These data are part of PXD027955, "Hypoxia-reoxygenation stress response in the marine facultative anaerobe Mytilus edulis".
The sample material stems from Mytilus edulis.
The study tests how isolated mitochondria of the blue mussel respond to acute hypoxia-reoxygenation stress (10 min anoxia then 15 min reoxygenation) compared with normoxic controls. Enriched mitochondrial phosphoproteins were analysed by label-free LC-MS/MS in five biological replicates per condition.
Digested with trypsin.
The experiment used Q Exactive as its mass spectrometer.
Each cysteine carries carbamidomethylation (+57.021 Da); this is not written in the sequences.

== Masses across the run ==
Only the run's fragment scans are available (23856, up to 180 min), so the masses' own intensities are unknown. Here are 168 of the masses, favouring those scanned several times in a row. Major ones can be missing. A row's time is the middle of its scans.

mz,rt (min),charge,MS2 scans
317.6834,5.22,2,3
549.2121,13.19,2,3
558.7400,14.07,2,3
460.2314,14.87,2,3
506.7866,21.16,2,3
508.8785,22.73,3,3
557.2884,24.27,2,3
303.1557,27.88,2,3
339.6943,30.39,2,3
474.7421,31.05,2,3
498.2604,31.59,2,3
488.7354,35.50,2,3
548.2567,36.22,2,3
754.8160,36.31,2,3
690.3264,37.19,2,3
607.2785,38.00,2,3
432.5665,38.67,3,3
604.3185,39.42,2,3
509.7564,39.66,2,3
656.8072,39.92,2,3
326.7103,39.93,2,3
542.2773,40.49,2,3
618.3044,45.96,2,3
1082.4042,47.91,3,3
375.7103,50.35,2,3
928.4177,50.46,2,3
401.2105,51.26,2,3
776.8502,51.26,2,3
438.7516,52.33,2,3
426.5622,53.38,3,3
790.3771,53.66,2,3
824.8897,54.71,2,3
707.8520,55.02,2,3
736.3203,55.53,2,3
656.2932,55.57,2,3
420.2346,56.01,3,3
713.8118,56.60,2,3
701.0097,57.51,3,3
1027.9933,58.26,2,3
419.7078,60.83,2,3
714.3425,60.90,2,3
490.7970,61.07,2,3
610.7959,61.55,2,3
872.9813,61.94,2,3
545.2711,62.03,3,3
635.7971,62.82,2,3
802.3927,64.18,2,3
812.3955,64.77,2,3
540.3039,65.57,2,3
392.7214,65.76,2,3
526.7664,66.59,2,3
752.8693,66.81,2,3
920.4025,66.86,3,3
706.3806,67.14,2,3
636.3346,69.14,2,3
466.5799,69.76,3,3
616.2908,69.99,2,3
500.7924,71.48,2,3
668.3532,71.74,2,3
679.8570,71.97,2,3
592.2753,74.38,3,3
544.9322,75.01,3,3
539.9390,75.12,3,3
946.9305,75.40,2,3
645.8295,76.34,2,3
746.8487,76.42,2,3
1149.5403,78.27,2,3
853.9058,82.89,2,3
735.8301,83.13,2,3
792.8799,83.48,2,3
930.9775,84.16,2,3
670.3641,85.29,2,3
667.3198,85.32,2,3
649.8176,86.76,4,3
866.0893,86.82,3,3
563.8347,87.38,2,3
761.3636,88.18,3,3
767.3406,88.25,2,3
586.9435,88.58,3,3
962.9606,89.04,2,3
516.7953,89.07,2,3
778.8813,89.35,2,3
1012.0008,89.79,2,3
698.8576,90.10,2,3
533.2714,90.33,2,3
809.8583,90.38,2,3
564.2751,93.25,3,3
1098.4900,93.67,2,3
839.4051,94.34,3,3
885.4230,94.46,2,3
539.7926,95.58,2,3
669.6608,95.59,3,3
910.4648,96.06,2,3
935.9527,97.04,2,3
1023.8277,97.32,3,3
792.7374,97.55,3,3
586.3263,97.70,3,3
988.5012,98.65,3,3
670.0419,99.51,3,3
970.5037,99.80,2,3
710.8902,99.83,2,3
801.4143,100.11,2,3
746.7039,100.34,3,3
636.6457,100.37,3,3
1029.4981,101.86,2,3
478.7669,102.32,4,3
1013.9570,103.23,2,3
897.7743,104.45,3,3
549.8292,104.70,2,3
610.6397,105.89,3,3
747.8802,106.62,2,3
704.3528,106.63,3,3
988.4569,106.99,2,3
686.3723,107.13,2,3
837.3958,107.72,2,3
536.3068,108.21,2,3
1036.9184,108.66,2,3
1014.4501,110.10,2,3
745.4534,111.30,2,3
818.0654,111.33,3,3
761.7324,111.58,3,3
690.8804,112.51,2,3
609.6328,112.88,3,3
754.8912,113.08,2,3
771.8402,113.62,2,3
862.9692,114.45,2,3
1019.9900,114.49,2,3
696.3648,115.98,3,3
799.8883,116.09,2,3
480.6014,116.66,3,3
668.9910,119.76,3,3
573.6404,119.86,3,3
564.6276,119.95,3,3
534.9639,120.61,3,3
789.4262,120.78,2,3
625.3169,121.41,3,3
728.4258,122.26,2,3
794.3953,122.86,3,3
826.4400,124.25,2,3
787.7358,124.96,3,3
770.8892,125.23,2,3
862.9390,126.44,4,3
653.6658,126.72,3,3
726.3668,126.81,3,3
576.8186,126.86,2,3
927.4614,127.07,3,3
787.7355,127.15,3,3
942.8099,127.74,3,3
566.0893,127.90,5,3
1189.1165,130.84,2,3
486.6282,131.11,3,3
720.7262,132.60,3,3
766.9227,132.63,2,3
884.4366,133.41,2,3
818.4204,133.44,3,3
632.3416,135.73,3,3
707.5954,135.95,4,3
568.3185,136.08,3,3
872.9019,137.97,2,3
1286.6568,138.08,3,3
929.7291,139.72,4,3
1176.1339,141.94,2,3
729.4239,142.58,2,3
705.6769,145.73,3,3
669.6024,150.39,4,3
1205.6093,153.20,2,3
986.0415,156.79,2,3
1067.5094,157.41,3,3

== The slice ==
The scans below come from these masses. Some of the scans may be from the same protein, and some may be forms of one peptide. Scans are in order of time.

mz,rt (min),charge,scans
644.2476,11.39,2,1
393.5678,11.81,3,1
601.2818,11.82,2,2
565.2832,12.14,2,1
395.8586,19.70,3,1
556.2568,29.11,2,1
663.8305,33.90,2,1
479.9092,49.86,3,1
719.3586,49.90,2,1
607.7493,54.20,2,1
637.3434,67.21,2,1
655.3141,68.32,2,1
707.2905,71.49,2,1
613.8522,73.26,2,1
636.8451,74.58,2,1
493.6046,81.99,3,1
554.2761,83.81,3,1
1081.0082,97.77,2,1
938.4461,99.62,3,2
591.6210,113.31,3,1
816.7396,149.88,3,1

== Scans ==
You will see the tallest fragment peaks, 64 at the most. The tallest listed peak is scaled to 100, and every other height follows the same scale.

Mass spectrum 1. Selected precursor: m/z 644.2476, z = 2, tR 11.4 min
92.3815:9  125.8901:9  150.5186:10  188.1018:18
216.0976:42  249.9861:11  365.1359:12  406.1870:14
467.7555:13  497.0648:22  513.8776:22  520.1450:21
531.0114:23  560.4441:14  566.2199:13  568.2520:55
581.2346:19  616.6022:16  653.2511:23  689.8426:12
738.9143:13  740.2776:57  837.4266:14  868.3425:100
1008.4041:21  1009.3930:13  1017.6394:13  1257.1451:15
Matched peaks: a2 (188.1018), b2 (216.0976), y3 (406.1870), y4 (566.2199), y5 (653.2511), y6 (740.2776), y8 (868.3425), y10-CH4SO (1008.4041)
Match: NTGM[+15.9949]GASSCCAR
Confidence: 0.99
Protein: SLC22A4_5 (MEDL_35654, A0A8S3SW47)

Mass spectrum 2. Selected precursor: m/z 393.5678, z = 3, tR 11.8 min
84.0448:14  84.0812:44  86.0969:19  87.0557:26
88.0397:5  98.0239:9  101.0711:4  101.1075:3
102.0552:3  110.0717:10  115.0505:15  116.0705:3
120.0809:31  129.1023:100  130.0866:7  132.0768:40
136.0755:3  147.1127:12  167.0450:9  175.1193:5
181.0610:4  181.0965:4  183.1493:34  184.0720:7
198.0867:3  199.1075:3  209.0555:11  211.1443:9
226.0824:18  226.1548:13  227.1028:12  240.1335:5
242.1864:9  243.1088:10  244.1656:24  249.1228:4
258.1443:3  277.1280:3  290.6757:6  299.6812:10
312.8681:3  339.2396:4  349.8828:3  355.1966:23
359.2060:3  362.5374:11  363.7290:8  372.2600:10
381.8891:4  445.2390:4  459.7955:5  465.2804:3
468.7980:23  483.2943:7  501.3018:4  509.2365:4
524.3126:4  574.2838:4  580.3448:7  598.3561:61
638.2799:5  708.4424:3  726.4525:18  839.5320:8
Matched peaks: imm(E-H2O) (84.0448), imm(K-NH3) (84.0812), imm(L/I) (86.0969), a1 (87.0557), imm(Q) (101.0711), imm(K) (101.1075), imm(E) (102.0552), y1-H2O (129.1023), y1-NH3 (130.0866), y1 (147.1127), b2-NH3 (226.0824), y2-H2O (226.1548), b2 (243.1088), y2 (244.1656), y5-H2O++ (290.6757), y5++ (299.6812), y8+++ (312.8681), int. PLK (339.2396), int. KPE (355.1966), y6++ (363.7290), y3 (372.2600), y8-H2O++ (459.7955), y8++ (468.7980), y4-H2O (483.2943), y4 (501.3018), y9-NH3++ (524.3126), y5-H2O (580.3448), y5 (598.3561), y6-H2O (708.4424), y6 (726.4525), y7 (839.5320)
Match: NQPLKPEKPK
Confidence: 0.99
Protein: Ubiquitin domain-containing protein 1,Ubiquitin domain-containing protein 2 (MEDL_60501, A0A8S3V4E0)

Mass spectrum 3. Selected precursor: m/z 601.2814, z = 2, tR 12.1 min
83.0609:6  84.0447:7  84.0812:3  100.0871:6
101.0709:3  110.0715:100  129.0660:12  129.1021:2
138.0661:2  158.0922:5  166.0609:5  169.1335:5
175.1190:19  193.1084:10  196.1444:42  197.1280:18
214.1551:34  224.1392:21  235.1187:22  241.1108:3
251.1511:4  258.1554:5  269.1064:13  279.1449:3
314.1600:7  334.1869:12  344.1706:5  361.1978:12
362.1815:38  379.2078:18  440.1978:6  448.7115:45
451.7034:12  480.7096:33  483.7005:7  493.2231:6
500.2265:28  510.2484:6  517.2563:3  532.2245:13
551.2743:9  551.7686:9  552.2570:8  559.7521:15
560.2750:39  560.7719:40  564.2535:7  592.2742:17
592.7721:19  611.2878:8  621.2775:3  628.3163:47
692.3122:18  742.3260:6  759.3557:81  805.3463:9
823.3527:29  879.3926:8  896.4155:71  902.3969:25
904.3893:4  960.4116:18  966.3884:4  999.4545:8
Matched peaks: imm(Q-NH3) (84.0447), a1 (101.0709), imm(H) (110.0715), y1-NH3 (158.0922), y1 (175.1190), a2 (214.1551), b2-H2O (224.1392), y2-CH4SO (258.1554), b3-H2O (361.1978), b3-NH3 (362.1815), b3 (379.2078), y7-CH4SO++ (448.7115), y7++ (480.7096), b4-NH3 (493.2231), b4 (510.2484), y4 (564.2535), parent-H2O++ (592.2742), parent-NH3++ (592.7721), b5-NH3 (621.2775), y5-CH4SO (628.3163), y5 (692.3122), y6-CH4SO (759.3557), y6 (823.3527), y7-CH4SO (896.4155), y7 (960.4116)
Match: QIHMQNQM[+15.9949]R
Confidence: 0.99
Protein: Plasminogen receptor (KT) (MEDL_8679, A0A8S3QFW2)

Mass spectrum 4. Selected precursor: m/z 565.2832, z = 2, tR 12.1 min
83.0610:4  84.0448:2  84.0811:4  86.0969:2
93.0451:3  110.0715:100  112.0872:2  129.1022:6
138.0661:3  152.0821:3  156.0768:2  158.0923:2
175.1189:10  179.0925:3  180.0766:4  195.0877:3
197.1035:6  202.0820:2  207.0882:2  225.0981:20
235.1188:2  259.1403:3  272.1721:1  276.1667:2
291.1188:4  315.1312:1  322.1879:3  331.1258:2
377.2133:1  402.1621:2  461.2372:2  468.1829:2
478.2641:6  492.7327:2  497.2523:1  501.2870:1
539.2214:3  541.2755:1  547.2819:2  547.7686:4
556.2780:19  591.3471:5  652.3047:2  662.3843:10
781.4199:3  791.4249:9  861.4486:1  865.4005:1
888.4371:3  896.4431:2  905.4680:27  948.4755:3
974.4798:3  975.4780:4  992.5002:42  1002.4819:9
Matched peaks: imm(E-H2O) (84.0448), imm(L/I) (86.0969), imm(H) (110.0715), imm(R-NH3) (112.0872), y1-NH3 (158.0923), y1 (175.1189), a2 (197.1035), int. SN (202.0820), b2-H2O (207.0882), b2 (225.0981), y2-NH3 (259.1403), y2 (276.1667), int. NEA (315.1312), int. SNE (331.1258), y3 (377.2133), int. SNEA (402.1621), y4-NH3 (461.2372), b4 (468.1829), y4 (478.2641), b5 (539.2214), parent-H2O++ (556.2780), y5 (591.3471), b6 (652.3047), y6 (662.3843), y7 (791.4249), y8-NH3 (888.4371), y8 (905.4680), y9-NH3 (975.4780), y9 (992.5002)
Match: HSNEAITTTR
Confidence: 0.99
Protein: CYRIA/CYRIB Rac1 binding domain-containing protein (MEDL_13095, A0A8S3QVK3)

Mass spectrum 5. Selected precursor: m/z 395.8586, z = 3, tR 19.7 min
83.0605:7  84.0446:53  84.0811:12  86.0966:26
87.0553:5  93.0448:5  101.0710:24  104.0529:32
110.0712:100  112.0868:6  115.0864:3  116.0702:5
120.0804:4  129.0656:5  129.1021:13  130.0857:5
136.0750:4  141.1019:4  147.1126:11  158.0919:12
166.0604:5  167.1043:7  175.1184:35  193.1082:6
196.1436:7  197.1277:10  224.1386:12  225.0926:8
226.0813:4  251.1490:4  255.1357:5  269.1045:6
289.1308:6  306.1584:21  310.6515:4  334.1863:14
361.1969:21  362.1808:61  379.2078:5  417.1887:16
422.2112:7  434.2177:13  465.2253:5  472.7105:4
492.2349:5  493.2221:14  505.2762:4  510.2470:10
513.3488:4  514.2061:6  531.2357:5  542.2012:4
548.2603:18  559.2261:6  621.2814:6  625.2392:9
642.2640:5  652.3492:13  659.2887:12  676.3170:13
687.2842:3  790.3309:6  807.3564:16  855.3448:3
Compared with scan 3, this peptide measures about 15.99 Da lighter. Shared peaks include that scan's b3, b4 and y1. Moved by the same mass, divided by the ion's charge: scan 3's y4 to 548.2603, y5 to 676.3170, y6 to 807.3564, y7++ to 472.7105.
Matched peaks: imm(Q-NH3) (84.0446), imm(L/I) (86.0966), imm(N) (87.0553), a1 (101.0710), imm(M) (104.0529), imm(H) (110.0712), imm(R-NH3) (112.0868), y1-NH3 (158.0919), y1 (175.1184), b2-H2O (224.1386), int. IH (251.1490), int. HM (269.1045), y2-NH3 (289.1308), y2 (306.1584), b5-H2O++ (310.6515), b3-H2O (361.1969), b3-NH3 (362.1808), b3 (379.2078), y3-NH3 (417.1887), y3 (434.2177), y7++ (472.7105), b4-H2O (492.2349), b4-NH3 (493.2221), b4 (510.2470), y4-NH3 (531.2357), y4 (548.2603), b5-NH3 (621.2814), y5-NH3 (659.2887), y5 (676.3170), y6-NH3 (790.3309), y6 (807.3564)
Match: QIHMQNQMR
Confidence: 0.99
Protein: Plasminogen receptor (KT) (MEDL_8679, A0A8S3QFW2)

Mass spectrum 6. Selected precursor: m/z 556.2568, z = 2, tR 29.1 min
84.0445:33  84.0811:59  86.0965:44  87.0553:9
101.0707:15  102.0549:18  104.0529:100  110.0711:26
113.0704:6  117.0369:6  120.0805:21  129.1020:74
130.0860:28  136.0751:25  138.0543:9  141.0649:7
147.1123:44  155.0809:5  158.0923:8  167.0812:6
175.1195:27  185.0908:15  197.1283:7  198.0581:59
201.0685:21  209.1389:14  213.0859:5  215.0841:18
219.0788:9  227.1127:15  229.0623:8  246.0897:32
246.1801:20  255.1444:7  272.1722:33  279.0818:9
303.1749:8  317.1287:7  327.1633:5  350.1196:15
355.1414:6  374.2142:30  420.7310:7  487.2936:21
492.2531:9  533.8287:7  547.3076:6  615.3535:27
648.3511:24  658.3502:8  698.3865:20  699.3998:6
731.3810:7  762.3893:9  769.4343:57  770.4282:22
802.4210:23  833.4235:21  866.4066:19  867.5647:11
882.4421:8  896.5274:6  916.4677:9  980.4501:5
Matched peaks: imm(Q-NH3) (84.0445), imm(L/I) (86.0965), imm(Q) (101.0707), imm(M) (104.0529), y1-NH3 (158.0923), y1 (175.1195), b2-CH4SO (215.0841), b2 (279.0818), y3 (303.1749), b3 (350.1196), y4 (374.2142), y5 (487.2936), y6 (615.3535), y7-CH4SO (698.3865), y7 (762.3893), y8 (833.4235), y9-CH4SO (916.4677), y9 (980.4501)
Match: MM[+15.9949]AM[+15.9949]QIAGAR
Confidence: 0.55
Close rivals: M[+15.9949]MAM[+15.9949]QIAGAR [0.45]
These differ only in where the modification sits.
Protein: Plasminogen receptor (KT) (MEDL_8679, A0A8S3QFW2)

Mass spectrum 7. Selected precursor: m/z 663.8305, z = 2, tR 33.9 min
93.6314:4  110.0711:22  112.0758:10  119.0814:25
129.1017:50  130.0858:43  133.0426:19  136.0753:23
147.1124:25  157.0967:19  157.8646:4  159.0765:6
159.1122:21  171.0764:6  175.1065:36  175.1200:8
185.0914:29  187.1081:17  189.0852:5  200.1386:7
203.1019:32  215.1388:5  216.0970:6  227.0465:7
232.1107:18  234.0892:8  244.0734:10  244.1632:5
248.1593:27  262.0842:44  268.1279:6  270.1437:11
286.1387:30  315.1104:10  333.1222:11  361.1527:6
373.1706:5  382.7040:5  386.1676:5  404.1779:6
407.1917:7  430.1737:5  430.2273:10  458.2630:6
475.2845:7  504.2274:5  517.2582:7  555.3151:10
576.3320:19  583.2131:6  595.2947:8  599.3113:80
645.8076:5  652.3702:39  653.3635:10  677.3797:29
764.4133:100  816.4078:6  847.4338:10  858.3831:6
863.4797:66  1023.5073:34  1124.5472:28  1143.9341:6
Matched peaks: y1-H2O (129.1017), y1-NH3 (130.0858), imm(C(cam)) (133.0426), y1 (147.1124), int. VS-CO (159.1122), int. ST-H2O (171.0764), a2 (175.1065), b2-H2O (185.0914), int. VS (187.1081), int. ST (189.0852), b2 (203.1019), int. IT (215.1388), int. TN (216.0970), int. TC-CO (234.0892), int. TC-H2O (244.0734), y2 (248.1593), int. TC (262.0842), b3-H2O (286.1387), int. TCV (361.1527), int. STTN (404.1779), int. TTNI (430.2273), y4-NH3 (458.2630), y4 (475.2845), y5 (576.3320), y6 (677.3797), y7 (764.4133), y8 (863.4797), y9 (1023.5073), y10 (1124.5472)
Match: TTTCVSTTNITK
Confidence: 0.99
Protein: Uncharacterized protein (MEDL_66177, A0A8S3V9G2)

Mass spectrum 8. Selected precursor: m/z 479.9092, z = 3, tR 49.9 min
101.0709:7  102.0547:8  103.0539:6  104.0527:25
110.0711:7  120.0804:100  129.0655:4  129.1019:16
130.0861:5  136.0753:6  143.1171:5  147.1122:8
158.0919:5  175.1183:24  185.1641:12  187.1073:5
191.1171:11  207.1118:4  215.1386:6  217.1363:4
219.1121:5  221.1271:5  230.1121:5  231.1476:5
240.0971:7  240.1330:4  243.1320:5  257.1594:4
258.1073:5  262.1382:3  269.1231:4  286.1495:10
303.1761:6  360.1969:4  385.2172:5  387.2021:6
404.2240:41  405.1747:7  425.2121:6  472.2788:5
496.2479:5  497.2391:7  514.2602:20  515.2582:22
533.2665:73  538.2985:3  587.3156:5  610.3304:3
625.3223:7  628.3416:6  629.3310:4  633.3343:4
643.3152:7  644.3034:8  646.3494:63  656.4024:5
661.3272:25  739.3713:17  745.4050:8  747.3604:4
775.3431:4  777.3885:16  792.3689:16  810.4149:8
Matched peaks: imm(Q) (101.0709), imm(E) (102.0547), imm(M) (104.0527), b2-H2O++ (120.0804), y1-NH3 (158.0919), y1 (175.1183), int. LE-CO (215.1386), int. TQ (230.1121), int. QE-H2O (240.0971), b2-NH3 (240.1330), int. LE (243.1320), b2 (257.1594), int. QE (258.1073), y2-NH3 (286.1495), y2 (303.1761), b3 (385.2172), y3 (404.2240), int. QEF (405.1747), b4-H2O (496.2479), b4 (514.2602), y4-H2O (515.2582), y4 (533.2665), y5-H2O (628.3416), a5 (633.3343), b5-H2O (643.3152), b5-NH3 (644.3034), y5 (646.3494), b5 (661.3272), b6-NH3 (775.3431), y6 (777.3885), b6 (792.3689)
Match: KQQEFMLETQR
Confidence: 0.99
Protein: Plasminogen receptor (KT) (MEDL_8679, A0A8S3QFW2)

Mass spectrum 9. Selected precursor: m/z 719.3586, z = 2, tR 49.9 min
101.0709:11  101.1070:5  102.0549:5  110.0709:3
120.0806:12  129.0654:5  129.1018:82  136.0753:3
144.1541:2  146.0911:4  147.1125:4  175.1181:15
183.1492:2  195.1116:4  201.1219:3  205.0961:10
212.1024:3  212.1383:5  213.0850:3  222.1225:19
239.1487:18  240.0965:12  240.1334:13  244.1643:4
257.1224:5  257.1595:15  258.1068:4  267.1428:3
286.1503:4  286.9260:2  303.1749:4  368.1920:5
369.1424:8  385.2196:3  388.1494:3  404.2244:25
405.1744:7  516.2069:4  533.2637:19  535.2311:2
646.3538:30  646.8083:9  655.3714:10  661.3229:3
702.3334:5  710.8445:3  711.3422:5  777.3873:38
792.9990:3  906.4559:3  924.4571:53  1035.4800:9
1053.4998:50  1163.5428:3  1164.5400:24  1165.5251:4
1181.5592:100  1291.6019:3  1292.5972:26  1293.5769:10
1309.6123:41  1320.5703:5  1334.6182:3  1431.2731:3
Same neutral mass as scan 8, at another charge and at about the same time. Recurring here: scan 8's b3, b5, y1, y2, y3, y4, y5 and y6.
Matched peaks: imm(Q) (101.0709), a1 (101.1070), imm(E) (102.0549), imm(F) (120.0806), y1 (175.1181), b2-H2O (239.1487), int. QE-H2O (240.0965), b2-NH3 (240.1334), int. QQ (257.1224), b2 (257.1595), int. QE (258.1068), y2-NH3 (286.1503), y2 (303.1749), b3-NH3 (368.1920), b3 (385.2196), y3 (404.2244), int. QEF (405.1744), y4 (533.2637), y5 (646.3538), y10-NH3++ (646.8083), b5 (661.3229), parent-NH3++ (710.8445), parent-NH3++ iso1 (711.3422), y6 (777.3873), y7-H2O (906.4559), y7 (924.4571), y8-H2O (1035.4800), y8 (1053.4998), y9-H2O (1163.5428), y9-NH3 (1164.5400), y9 (1181.5592), y10-H2O (1291.6019), y10-NH3 (1292.5972), y10 (1309.6123)
Match: KQQEFMLETQR
Confidence: 0.99
Protein: Plasminogen receptor (KT) (MEDL_8679, A0A8S3QFW2)

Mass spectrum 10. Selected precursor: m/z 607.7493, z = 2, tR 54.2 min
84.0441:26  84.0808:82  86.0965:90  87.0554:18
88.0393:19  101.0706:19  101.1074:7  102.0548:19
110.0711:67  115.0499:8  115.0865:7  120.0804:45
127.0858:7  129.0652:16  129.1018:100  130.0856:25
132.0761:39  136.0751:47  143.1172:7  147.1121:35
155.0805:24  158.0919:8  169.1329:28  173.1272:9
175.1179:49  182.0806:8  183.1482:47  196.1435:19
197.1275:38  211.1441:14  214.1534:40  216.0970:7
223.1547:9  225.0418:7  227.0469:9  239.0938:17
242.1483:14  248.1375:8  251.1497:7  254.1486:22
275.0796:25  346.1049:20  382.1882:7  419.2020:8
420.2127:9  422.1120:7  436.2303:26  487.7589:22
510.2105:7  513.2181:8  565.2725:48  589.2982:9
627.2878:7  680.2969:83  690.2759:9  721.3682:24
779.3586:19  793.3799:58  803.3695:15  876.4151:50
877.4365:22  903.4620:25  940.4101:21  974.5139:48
Matched peaks: imm(E-H2O) (84.0441), imm(L/I) (86.0965), a1 (87.0554), imm(D) (88.0393), imm(E) (102.0548), imm(F) (120.0804), y1-NH3 (158.0919), y1 (175.1179), b2 (275.0796), y3-NH3 (419.2020), b3 (422.1120), y3 (436.2303), y4 (565.2725), y5 (680.2969), y6 (793.3799), y7-CH4SO (876.4151), y7 (940.4101)
Match: NCM[+15.9949]LDENFR
Confidence: 0.99
Protein: Hepatocyte growth factor receptor (MEDL_10144, A0A8S3QNN8)

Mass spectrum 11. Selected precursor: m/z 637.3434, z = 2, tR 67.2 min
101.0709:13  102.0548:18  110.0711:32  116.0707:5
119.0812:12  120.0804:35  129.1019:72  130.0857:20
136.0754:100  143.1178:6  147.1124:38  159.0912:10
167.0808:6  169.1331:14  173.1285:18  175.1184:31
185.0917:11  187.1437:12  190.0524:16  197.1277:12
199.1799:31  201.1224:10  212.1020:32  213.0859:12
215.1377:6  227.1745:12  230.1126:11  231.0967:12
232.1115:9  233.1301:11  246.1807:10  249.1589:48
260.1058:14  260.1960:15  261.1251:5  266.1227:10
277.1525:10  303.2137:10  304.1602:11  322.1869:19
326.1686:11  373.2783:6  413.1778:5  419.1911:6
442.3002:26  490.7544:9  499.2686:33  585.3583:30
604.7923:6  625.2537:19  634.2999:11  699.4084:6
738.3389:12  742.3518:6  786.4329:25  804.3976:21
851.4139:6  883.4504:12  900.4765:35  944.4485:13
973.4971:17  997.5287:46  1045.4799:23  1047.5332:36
Matched peaks: y1-H2O (129.1019), y1-NH3 (130.0857), imm(Y) (136.0754), y1 (147.1124), a2 (249.1589), y2 (260.1960), b2 (277.1525), int. PDI (326.1686), y3 (373.2783), int. PNSN (413.1778), y9-NH3++ (490.7544), y9++ (499.2686), y5 (585.3583), int. PNSNPD (625.2537), y6 (699.4084), y7 (786.4329), y8-NH3 (883.4504), y8 (900.4765), y9 (997.5287)
Match: IYPNSNPDILK
Confidence: 0.99
Protein: Large ribosomal subunit protein mL62 (MEDL_53193, A0A8S3UAD4)

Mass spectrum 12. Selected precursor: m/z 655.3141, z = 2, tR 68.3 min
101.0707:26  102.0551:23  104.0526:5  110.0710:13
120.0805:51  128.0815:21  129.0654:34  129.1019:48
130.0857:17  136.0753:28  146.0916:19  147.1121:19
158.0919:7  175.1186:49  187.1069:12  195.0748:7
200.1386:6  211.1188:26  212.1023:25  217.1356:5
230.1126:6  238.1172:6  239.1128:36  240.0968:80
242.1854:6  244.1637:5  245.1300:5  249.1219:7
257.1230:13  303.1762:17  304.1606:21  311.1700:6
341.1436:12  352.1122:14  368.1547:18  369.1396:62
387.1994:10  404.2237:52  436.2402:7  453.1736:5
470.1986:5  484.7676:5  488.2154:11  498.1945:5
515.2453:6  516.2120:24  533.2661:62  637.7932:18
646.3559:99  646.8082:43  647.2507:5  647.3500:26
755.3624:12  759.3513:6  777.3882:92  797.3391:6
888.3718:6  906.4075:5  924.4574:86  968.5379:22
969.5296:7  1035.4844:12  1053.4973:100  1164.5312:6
Relative to scan 9, the neutral mass is about 128.09 Da lighter. The peaks in common include scan 9's y1, y2, y3, y4, y5, y6, y7 and y8. Shifted by that mass: that scan's b3 to 257.1230 (b2 here).
Matched peaks: a1 (101.0707), imm(E) (102.0551), imm(M) (104.0526), imm(F) (120.0805), y1-NH3 (158.0919), y1 (175.1186), int. TQ-H2O (212.1023), int. ML-CO (217.1356), int. TQ (230.1126), b2-H2O (239.1128), b2-NH3 (240.0968), int. ML (245.1300), b2 (257.1230), y2 (303.1762), b3-H2O (368.1547), b3-NH3 (369.1396), y3-NH3 (387.1994), y3 (404.2237), b4-NH3 (516.2120), y4 (533.2661), y5 (646.3559), b5-NH3 (647.2507), b6-H2O (759.3513), y6 (777.3882), b7 (906.4075), y7 (924.4574), y8-H2O (1035.4844), y8 (1053.4973), y9-NH3 (1164.5312)
Match: QQEFMLETQR
Confidence: 0.99
Protein: Plasminogen receptor (KT) (MEDL_8679, A0A8S3QFW2)

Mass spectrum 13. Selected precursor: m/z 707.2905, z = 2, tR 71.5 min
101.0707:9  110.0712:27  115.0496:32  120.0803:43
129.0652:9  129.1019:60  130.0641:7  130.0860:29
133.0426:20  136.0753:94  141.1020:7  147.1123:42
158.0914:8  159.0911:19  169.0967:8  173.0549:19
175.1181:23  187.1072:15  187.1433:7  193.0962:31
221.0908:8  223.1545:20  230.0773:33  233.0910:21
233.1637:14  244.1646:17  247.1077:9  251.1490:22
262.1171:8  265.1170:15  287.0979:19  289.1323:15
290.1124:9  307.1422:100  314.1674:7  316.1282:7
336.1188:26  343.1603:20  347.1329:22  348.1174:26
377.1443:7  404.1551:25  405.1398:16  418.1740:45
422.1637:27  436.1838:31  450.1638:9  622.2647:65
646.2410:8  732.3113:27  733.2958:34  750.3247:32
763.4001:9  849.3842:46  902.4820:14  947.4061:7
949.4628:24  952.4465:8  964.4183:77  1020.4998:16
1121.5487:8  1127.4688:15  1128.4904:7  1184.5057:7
Matched peaks: imm(Q) (101.0707), b2 (115.0496), y1-H2O (129.1019), y1-NH3 (130.0860), imm(C(cam)) (133.0426), imm(Y) (136.0753), y1 (147.1123), imm(W) (159.0911), int. GD (173.0549), int. GY-CO (193.0962), int. GY (221.0908), b3 (230.0773), b4 (287.0979), y2-H2O (289.1323), y2-NH3 (290.1124), y2 (307.1422), int. WE (316.1282), int. DGY (336.1188), int. DVQ (343.1603), y3-H2O (418.1740), a5 (422.1637), y3 (436.1838), b5 (450.1638), y4 (622.2647), b7-H2O (646.2410), y5-H2O (732.3113), y5-NH3 (733.2958), y5 (750.3247), y6 (849.3842), y7-NH3 (947.4061), y7 (964.4183), y8 (1127.4688), y9 (1184.5057)
Match: GGDGYDVQWECK
Confidence: 0.99
Protein: Store-operated calcium entry-associated regulatory factor (MEDL_8623, A0A8S3QI98)

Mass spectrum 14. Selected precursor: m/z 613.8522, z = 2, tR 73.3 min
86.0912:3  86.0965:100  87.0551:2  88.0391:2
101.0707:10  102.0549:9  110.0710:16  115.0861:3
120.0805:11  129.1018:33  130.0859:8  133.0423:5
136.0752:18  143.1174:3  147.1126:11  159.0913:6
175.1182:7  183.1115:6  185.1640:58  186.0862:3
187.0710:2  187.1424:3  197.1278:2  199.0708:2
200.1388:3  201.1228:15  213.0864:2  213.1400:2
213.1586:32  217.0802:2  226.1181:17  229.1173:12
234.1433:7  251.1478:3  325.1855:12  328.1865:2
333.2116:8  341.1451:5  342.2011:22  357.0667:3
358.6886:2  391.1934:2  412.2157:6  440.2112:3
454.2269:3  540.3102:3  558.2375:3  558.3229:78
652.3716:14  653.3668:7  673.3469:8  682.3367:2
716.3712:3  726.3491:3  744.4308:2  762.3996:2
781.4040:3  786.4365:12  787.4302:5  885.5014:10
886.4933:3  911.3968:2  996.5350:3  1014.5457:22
Matched peaks: imm(L/I) (86.0965), imm(D) (88.0391), imm(Q) (101.0707), imm(E) (102.0549), y1-H2O (129.1018), y1-NH3 (130.0859), y1 (147.1126), a2 (185.1640), int. VE-CO (201.1228), int. DP (213.0864), b2 (213.1586), int. PQ (226.1181), int. VE (229.1173), y2 (234.1433), int. PQV (325.1855), int. VEV (328.1865), y3 (333.2116), int. DPQ (341.1451), b3 (342.2011), int. PQVS (412.2157), int. DPQV (440.2112), int. LDPQ (454.2269), y5-H2O (540.3102), y5 (558.3229), y6 (673.3469), y7 (786.4365), y8 (885.5014), y9-H2O (996.5350), y9 (1014.5457)
Match: IVEVLDPQVSK
Confidence: 0.99
Protein: CYRIA/CYRIB Rac1 binding domain-containing protein (MEDL_13095, A0A8S3QVK3)

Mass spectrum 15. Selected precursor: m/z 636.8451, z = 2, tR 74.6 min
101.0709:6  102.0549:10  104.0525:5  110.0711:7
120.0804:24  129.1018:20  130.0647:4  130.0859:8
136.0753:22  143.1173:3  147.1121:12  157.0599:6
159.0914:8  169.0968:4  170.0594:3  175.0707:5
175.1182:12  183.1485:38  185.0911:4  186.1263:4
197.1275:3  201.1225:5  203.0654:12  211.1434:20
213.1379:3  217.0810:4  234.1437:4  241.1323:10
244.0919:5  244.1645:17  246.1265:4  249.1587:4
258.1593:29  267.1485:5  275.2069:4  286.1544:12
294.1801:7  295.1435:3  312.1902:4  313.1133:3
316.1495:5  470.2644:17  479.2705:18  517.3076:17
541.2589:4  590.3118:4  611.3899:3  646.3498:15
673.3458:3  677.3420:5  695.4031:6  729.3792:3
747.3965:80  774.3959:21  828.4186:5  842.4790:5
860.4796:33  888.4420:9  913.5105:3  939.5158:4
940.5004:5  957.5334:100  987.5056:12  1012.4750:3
Matched peaks: imm(Q) (101.0709), imm(E) (102.0549), a2 (175.0707), y1 (175.1182), int. IP-CO (183.1485), b2 (203.0654), int. IP (211.1434), int. PLT-H2O (294.1801), int. PLT (312.1902), b3 (316.1495), y8-H2O++ (470.2644), y8++ (479.2705), y4 (517.3076), y5 (646.3498), y6 (747.3965), y7 (860.4796), y8-H2O (939.5158), y8-NH3 (940.5004), y8 (957.5334)
Match: SDIPLTETQLR
Confidence: 0.99
Protein: Ubiquitin domain-containing protein 1,Ubiquitin domain-containing protein 2 (MEDL_60501, A0A8S3V4E0)

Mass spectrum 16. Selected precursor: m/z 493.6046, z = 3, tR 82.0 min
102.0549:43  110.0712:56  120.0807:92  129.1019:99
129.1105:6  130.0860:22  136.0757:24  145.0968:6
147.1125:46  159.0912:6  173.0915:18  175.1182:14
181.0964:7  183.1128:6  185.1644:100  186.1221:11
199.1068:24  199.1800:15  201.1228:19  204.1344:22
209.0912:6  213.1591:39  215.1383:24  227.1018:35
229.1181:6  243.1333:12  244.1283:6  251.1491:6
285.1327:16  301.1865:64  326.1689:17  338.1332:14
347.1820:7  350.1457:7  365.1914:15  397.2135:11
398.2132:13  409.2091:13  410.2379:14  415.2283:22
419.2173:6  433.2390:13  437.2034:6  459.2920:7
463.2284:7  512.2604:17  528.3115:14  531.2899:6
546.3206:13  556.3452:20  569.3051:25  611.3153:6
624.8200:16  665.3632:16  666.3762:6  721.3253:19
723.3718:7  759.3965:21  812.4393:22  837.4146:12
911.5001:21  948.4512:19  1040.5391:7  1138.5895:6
Matched peaks: imm(E) (102.0549), imm(H) (110.0712), imm(F) (120.0807), y1-H2O (129.1019), y1-NH3 (130.0860), y1 (147.1125), a2 (185.1644), y2-H2O (186.1221), int. EP-CO (199.1068), int. EV-CO (201.1228), y2 (204.1344), int. EP-H2O (209.0912), b2 (213.1591), int. LE-CO (215.1383), int. EP (227.1018), int. EV (229.1181), int. LE (243.1333), int. HL (251.1491), int. FH (285.1327), y3 (301.1865), int. PEV (326.1689), int. HLN (365.1914), y7-NH3++ (398.2132), y4 (415.2283), y9-NH3++ (512.2604), y5 (528.3115), y10++ (569.3051), y11-H2O++ (624.8200), y7 (812.4393), y8 (911.5001)
Match: VLEPEVFHLNPGK
Confidence: 0.99
Protein: CPT2 (MEDL_45356, A0A8S3TUW5)

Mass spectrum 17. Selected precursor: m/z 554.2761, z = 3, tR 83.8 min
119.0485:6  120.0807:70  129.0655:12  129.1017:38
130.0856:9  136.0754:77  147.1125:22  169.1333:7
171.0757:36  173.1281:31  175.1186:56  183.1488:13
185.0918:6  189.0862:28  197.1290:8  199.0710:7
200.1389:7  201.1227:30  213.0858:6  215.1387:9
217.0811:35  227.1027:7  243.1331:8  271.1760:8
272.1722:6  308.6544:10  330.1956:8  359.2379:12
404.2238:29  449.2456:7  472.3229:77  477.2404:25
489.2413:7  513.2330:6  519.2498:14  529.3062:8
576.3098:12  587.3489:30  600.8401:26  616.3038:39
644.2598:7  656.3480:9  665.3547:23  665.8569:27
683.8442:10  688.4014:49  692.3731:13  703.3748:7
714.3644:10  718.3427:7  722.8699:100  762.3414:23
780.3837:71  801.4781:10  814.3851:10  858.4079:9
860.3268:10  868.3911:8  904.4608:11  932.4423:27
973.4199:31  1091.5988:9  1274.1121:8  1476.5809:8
Matched peaks: y1 (175.1186), a2 (189.0862), int. LT-H2O (197.1290), b2-H2O (199.0710), int. LT (215.1387), b2 (217.0811), int. EL (243.1331), y2-NH3 (271.1760), y3 (359.2379), y4 (472.3229), y5 (587.3489), y10++ (600.8401), y11-H2O++ (656.3480), y11++ (665.3547), y11++ iso1 (665.8569), y6 (688.4014), y12-NH3++ (714.3644), y12++ (722.8699), y13++ (780.3837), y7 (801.4781), b7 (860.3268), b8 (973.4199)
Match: TDDENRELTDLALR
Confidence: 0.99
Protein: CYRIA/CYRIB Rac1 binding domain-containing protein (MEDL_13095, A0A8S3QVK3)

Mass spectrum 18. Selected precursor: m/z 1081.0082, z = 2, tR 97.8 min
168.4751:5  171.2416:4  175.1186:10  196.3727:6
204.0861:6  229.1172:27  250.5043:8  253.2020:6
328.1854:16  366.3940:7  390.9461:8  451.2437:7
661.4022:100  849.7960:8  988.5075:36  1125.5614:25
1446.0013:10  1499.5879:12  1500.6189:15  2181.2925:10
Matched peaks: y1 (175.1186), b2 (229.1172), b3 (328.1854), y5 (661.4022), y8 (988.5075), y9 (1125.5614), b13 (1499.5879)
Match: VEVVCEGFDHPDDPYILR picked at isotope +1
Confidence: 0.90
Protein: Store-operated calcium entry-associated regulatory factor (MEDL_8623, A0A8S3QI98)

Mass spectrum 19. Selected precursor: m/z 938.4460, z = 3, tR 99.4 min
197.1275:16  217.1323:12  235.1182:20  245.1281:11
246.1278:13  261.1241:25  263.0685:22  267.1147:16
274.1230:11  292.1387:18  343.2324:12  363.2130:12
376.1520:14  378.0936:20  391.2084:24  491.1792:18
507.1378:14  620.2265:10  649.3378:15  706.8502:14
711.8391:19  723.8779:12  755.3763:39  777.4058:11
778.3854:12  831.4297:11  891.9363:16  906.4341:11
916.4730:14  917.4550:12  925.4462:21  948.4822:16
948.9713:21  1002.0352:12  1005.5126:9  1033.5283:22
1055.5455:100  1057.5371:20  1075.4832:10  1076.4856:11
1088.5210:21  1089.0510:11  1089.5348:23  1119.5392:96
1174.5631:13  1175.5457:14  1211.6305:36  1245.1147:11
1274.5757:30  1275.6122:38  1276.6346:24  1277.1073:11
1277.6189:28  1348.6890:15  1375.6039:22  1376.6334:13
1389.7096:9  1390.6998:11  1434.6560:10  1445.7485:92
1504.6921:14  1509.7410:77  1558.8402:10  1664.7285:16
Matched peaks: b2-CH4SO (197.1275), b2 (261.1241), int. PHG (292.1387), b3 (376.1520), int. M[+15.9949]DD (378.0936), int. PHGV (391.2084), b4 (491.1792), int. M[+15.9949]DDE (507.1378), b5 (620.2265), y13++ (706.8502), y14++ (755.3763), y16++ (891.9363), y17-CH4SO++ (916.4730), y17++ (948.4822), y19++ (1033.5283), y10-CH4SO (1055.5455), b19-H2O++ (1075.4832), y20-NH3++ (1089.0510), y10 (1119.5392), b21-H2O++ (1175.5457), y12-CH4SO (1211.6305), y12 (1275.6122), y23++ (1277.1073), y23++ iso1 (1277.6189), y13-CH4SO (1348.6890), y14-CH4SO (1445.7485), y14 (1509.7410), y15-CH4SO (1558.8402)
Match: IM[+15.9949]DDEQGLLCIPHGVPTM[+15.9949]QSIEAAR
Confidence: 0.90
Protein: Plasminogen receptor (KT) (MEDL_8679, A0A8S3QFW2)
Another precursor seems to contribute: IVCETGEYFEAFQQR (2+, m/z 938.93): y5 (649.3378), y6 (778.3854), y7 (925.4462), y8 (1088.5210), y10 (1274.5757)

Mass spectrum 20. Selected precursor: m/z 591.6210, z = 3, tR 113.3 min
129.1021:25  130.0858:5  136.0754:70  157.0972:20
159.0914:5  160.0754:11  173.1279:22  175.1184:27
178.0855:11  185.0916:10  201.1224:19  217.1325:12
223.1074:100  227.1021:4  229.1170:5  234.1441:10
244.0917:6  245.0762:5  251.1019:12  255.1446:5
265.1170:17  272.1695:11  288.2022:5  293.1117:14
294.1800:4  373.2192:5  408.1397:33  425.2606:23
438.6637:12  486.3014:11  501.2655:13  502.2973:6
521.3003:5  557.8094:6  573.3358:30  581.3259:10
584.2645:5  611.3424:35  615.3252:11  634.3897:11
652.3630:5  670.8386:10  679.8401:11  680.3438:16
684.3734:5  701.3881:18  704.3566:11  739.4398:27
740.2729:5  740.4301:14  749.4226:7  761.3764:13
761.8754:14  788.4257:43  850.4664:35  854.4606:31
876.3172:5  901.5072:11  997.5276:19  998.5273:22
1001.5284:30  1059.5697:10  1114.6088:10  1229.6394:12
Matched peaks: imm(Y) (136.0754), imm(W) (159.0914), y1 (175.1184), a2 (223.1074), int. DL (229.1170), int. ED (245.0762), b2 (251.1019), int. YE-CO (265.1170), y2 (288.2022), int. YE (293.1117), int. YED (408.1397), y3 (425.2606), y7++ (501.2655), y8++ (557.8094), y4 (611.3424), y9++ (615.3252), y10-H2O++ (670.8386), y10++ (679.8401), y10++ iso1 (680.3438), y5 (739.4398), y11++ (761.3764), y11++ iso1 (761.8754), y6 (854.4606), y7 (1001.5284), y8 (1114.6088), y9 (1229.6394)
Match: SYYEDLFDKWHIR picked at isotope +1
Confidence: 0.90
Protein: Thiaminase-2/PQQC domain-containing protein (MEDL_62801, A0A8S3VBT5)
Another precursor seems to contribute: SLDQASLSAISQSLTPR (3+, m/z 591.98): b2 (201.1224), y2 (272.1695), y3 (373.2192), y4 (486.3014), y5 (573.3358), y6 (701.3881), y7 (788.4257), y8 (901.5072), y10 (1059.5697)

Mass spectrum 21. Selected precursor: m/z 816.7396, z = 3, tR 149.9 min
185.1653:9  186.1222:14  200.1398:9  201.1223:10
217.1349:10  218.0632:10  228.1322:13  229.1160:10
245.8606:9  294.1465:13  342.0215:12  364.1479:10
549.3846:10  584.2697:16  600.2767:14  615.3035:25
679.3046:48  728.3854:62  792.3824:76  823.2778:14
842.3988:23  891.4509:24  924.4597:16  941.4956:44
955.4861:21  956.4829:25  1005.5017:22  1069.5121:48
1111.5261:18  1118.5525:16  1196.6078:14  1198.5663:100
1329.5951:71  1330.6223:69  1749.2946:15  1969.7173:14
Matched peaks: int. IN-CO (200.1398), int. IN (228.1322), y2 (294.1465), b3 (364.1479), y5-CH4SO (615.3035), y5 (679.3046), y6-CH4SO (728.3854), y6 (792.3824), b7 (842.3988), y7 (891.4509), y8-CH4SO (941.4956), b8 (955.4861), b8 iso1 (956.4829), y8 (1005.5017), b9 (1069.5121), b10 (1198.5663), b11 (1329.5951)
Match: FSELVHEINEMINVLEQQM[+15.9949]K picked at isotope +1
Confidence: 0.99
Protein: Hepatocyte growth factor receptor (MEDL_10144, A0A8S3QNN8)

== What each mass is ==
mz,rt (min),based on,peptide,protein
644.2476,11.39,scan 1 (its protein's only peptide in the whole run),NTGM[+15.9949]GASSCCAR,SLC22A4_5 (A0A8S3SW47) (rests on one peptide)
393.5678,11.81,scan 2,NQPLKPEKPK,"Ubiquitin domain-containing protein 1,Ubiquitin domain-containing protein 2 (A0A8S3V4E0)"
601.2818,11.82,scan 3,QIHMQNQM[+15.9949]R,Plasminogen receptor (KT) (A0A8S3QFW2)
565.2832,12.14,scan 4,HSNEAITTTR,CYRIA/CYRIB Rac1 binding domain-containing protein (A0A8S3QVK3)
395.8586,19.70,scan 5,QIHMQNQMR,Plasminogen receptor (KT) (A0A8S3QFW2)
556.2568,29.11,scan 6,MM[+15.9949]AM[+15.9949]QIAGAR (site uncertain),Plasminogen receptor (KT) (A0A8S3QFW2)
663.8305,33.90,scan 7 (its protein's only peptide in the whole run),TTTCVSTTNITK,Uncharacterized protein (A0A8S3V9G2) (rests on one peptide)
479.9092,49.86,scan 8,KQQEFMLETQR,Plasminogen receptor (KT) (A0A8S3QFW2)
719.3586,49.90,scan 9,KQQEFMLETQR,Plasminogen receptor (KT) (A0A8S3QFW2)
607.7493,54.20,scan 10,NCM[+15.9949]LDENFR,Hepatocyte growth factor receptor (A0A8S3QNN8)
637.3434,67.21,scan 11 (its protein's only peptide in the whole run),IYPNSNPDILK,Large ribosomal subunit protein mL62 (A0A8S3UAD4) (rests on one peptide)
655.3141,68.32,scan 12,QQEFMLETQR,Plasminogen receptor (KT) (A0A8S3QFW2)
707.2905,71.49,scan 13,GGDGYDVQWECK,Store-operated calcium entry-associated regulatory factor (A0A8S3QI98)
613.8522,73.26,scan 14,IVEVLDPQVSK,CYRIA/CYRIB Rac1 binding domain-containing protein (A0A8S3QVK3)
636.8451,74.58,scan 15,SDIPLTETQLR,"Ubiquitin domain-containing protein 1,Ubiquitin domain-containing protein 2 (A0A8S3V4E0)"
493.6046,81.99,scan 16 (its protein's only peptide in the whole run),VLEPEVFHLNPGK,CPT2 (A0A8S3TUW5) (rests on one peptide)
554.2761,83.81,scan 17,TDDENRELTDLALR,CYRIA/CYRIB Rac1 binding domain-containing protein (A0A8S3QVK3)
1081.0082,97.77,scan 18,VEVVCEGFDHPDDPYILR picked at isotope +1,Store-operated calcium entry-associated regulatory factor (A0A8S3QI98)
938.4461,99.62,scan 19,IM[+15.9949]DDEQGLLCIPHGVPTM[+15.9949]QSIEAAR,Plasminogen receptor (KT) (A0A8S3QFW2)
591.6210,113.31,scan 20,SYYEDLFDKWHIR picked at isotope +1,Thiaminase-2/PQQC domain-containing protein (A0A8S3VBT5)
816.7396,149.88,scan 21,FSELVHEINEMINVLEQQM[+15.9949]K picked at isotope +1,Hepatocyte growth factor receptor (A0A8S3QNN8)

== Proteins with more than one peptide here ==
- Scans 2 and 15: 2 peptides of Ubiquitin domain-containing protein 1,Ubiquitin domain-containing protein 2 (MEDL_60501, A0A8S3V4E0). These scans cover residues 28-37 and 40-50 of its 228 residues.
- Scans 3, 5, 6, 8, 9, 12 and 19: 5 peptides of Plasminogen receptor (KT) (MEDL_8679, A0A8S3QFW2). These scans cover residues 15-25, 31-39, 42-51 and 113-137 of its 153 residues.
- Scans 4, 14 and 17: 3 peptides of CYRIA/CYRIB Rac1 binding domain-containing protein (MEDL_13095, A0A8S3QVK3). These scans cover residues 422-432, 676-685 and 690-703 of its 1511 residues.
- Scans 10 and 21: 2 peptides of Hepatocyte growth factor receptor (MEDL_10144, A0A8S3QNN8). These scans cover residues 1244-1252 and 1364-1383 of its 1426 residues.
- Scans 13 and 18: 2 peptides of Store-operated calcium entry-associated regulatory factor (MEDL_8623, A0A8S3QI98). These scans cover residues 82-93 and 105-122 of its 327 residues.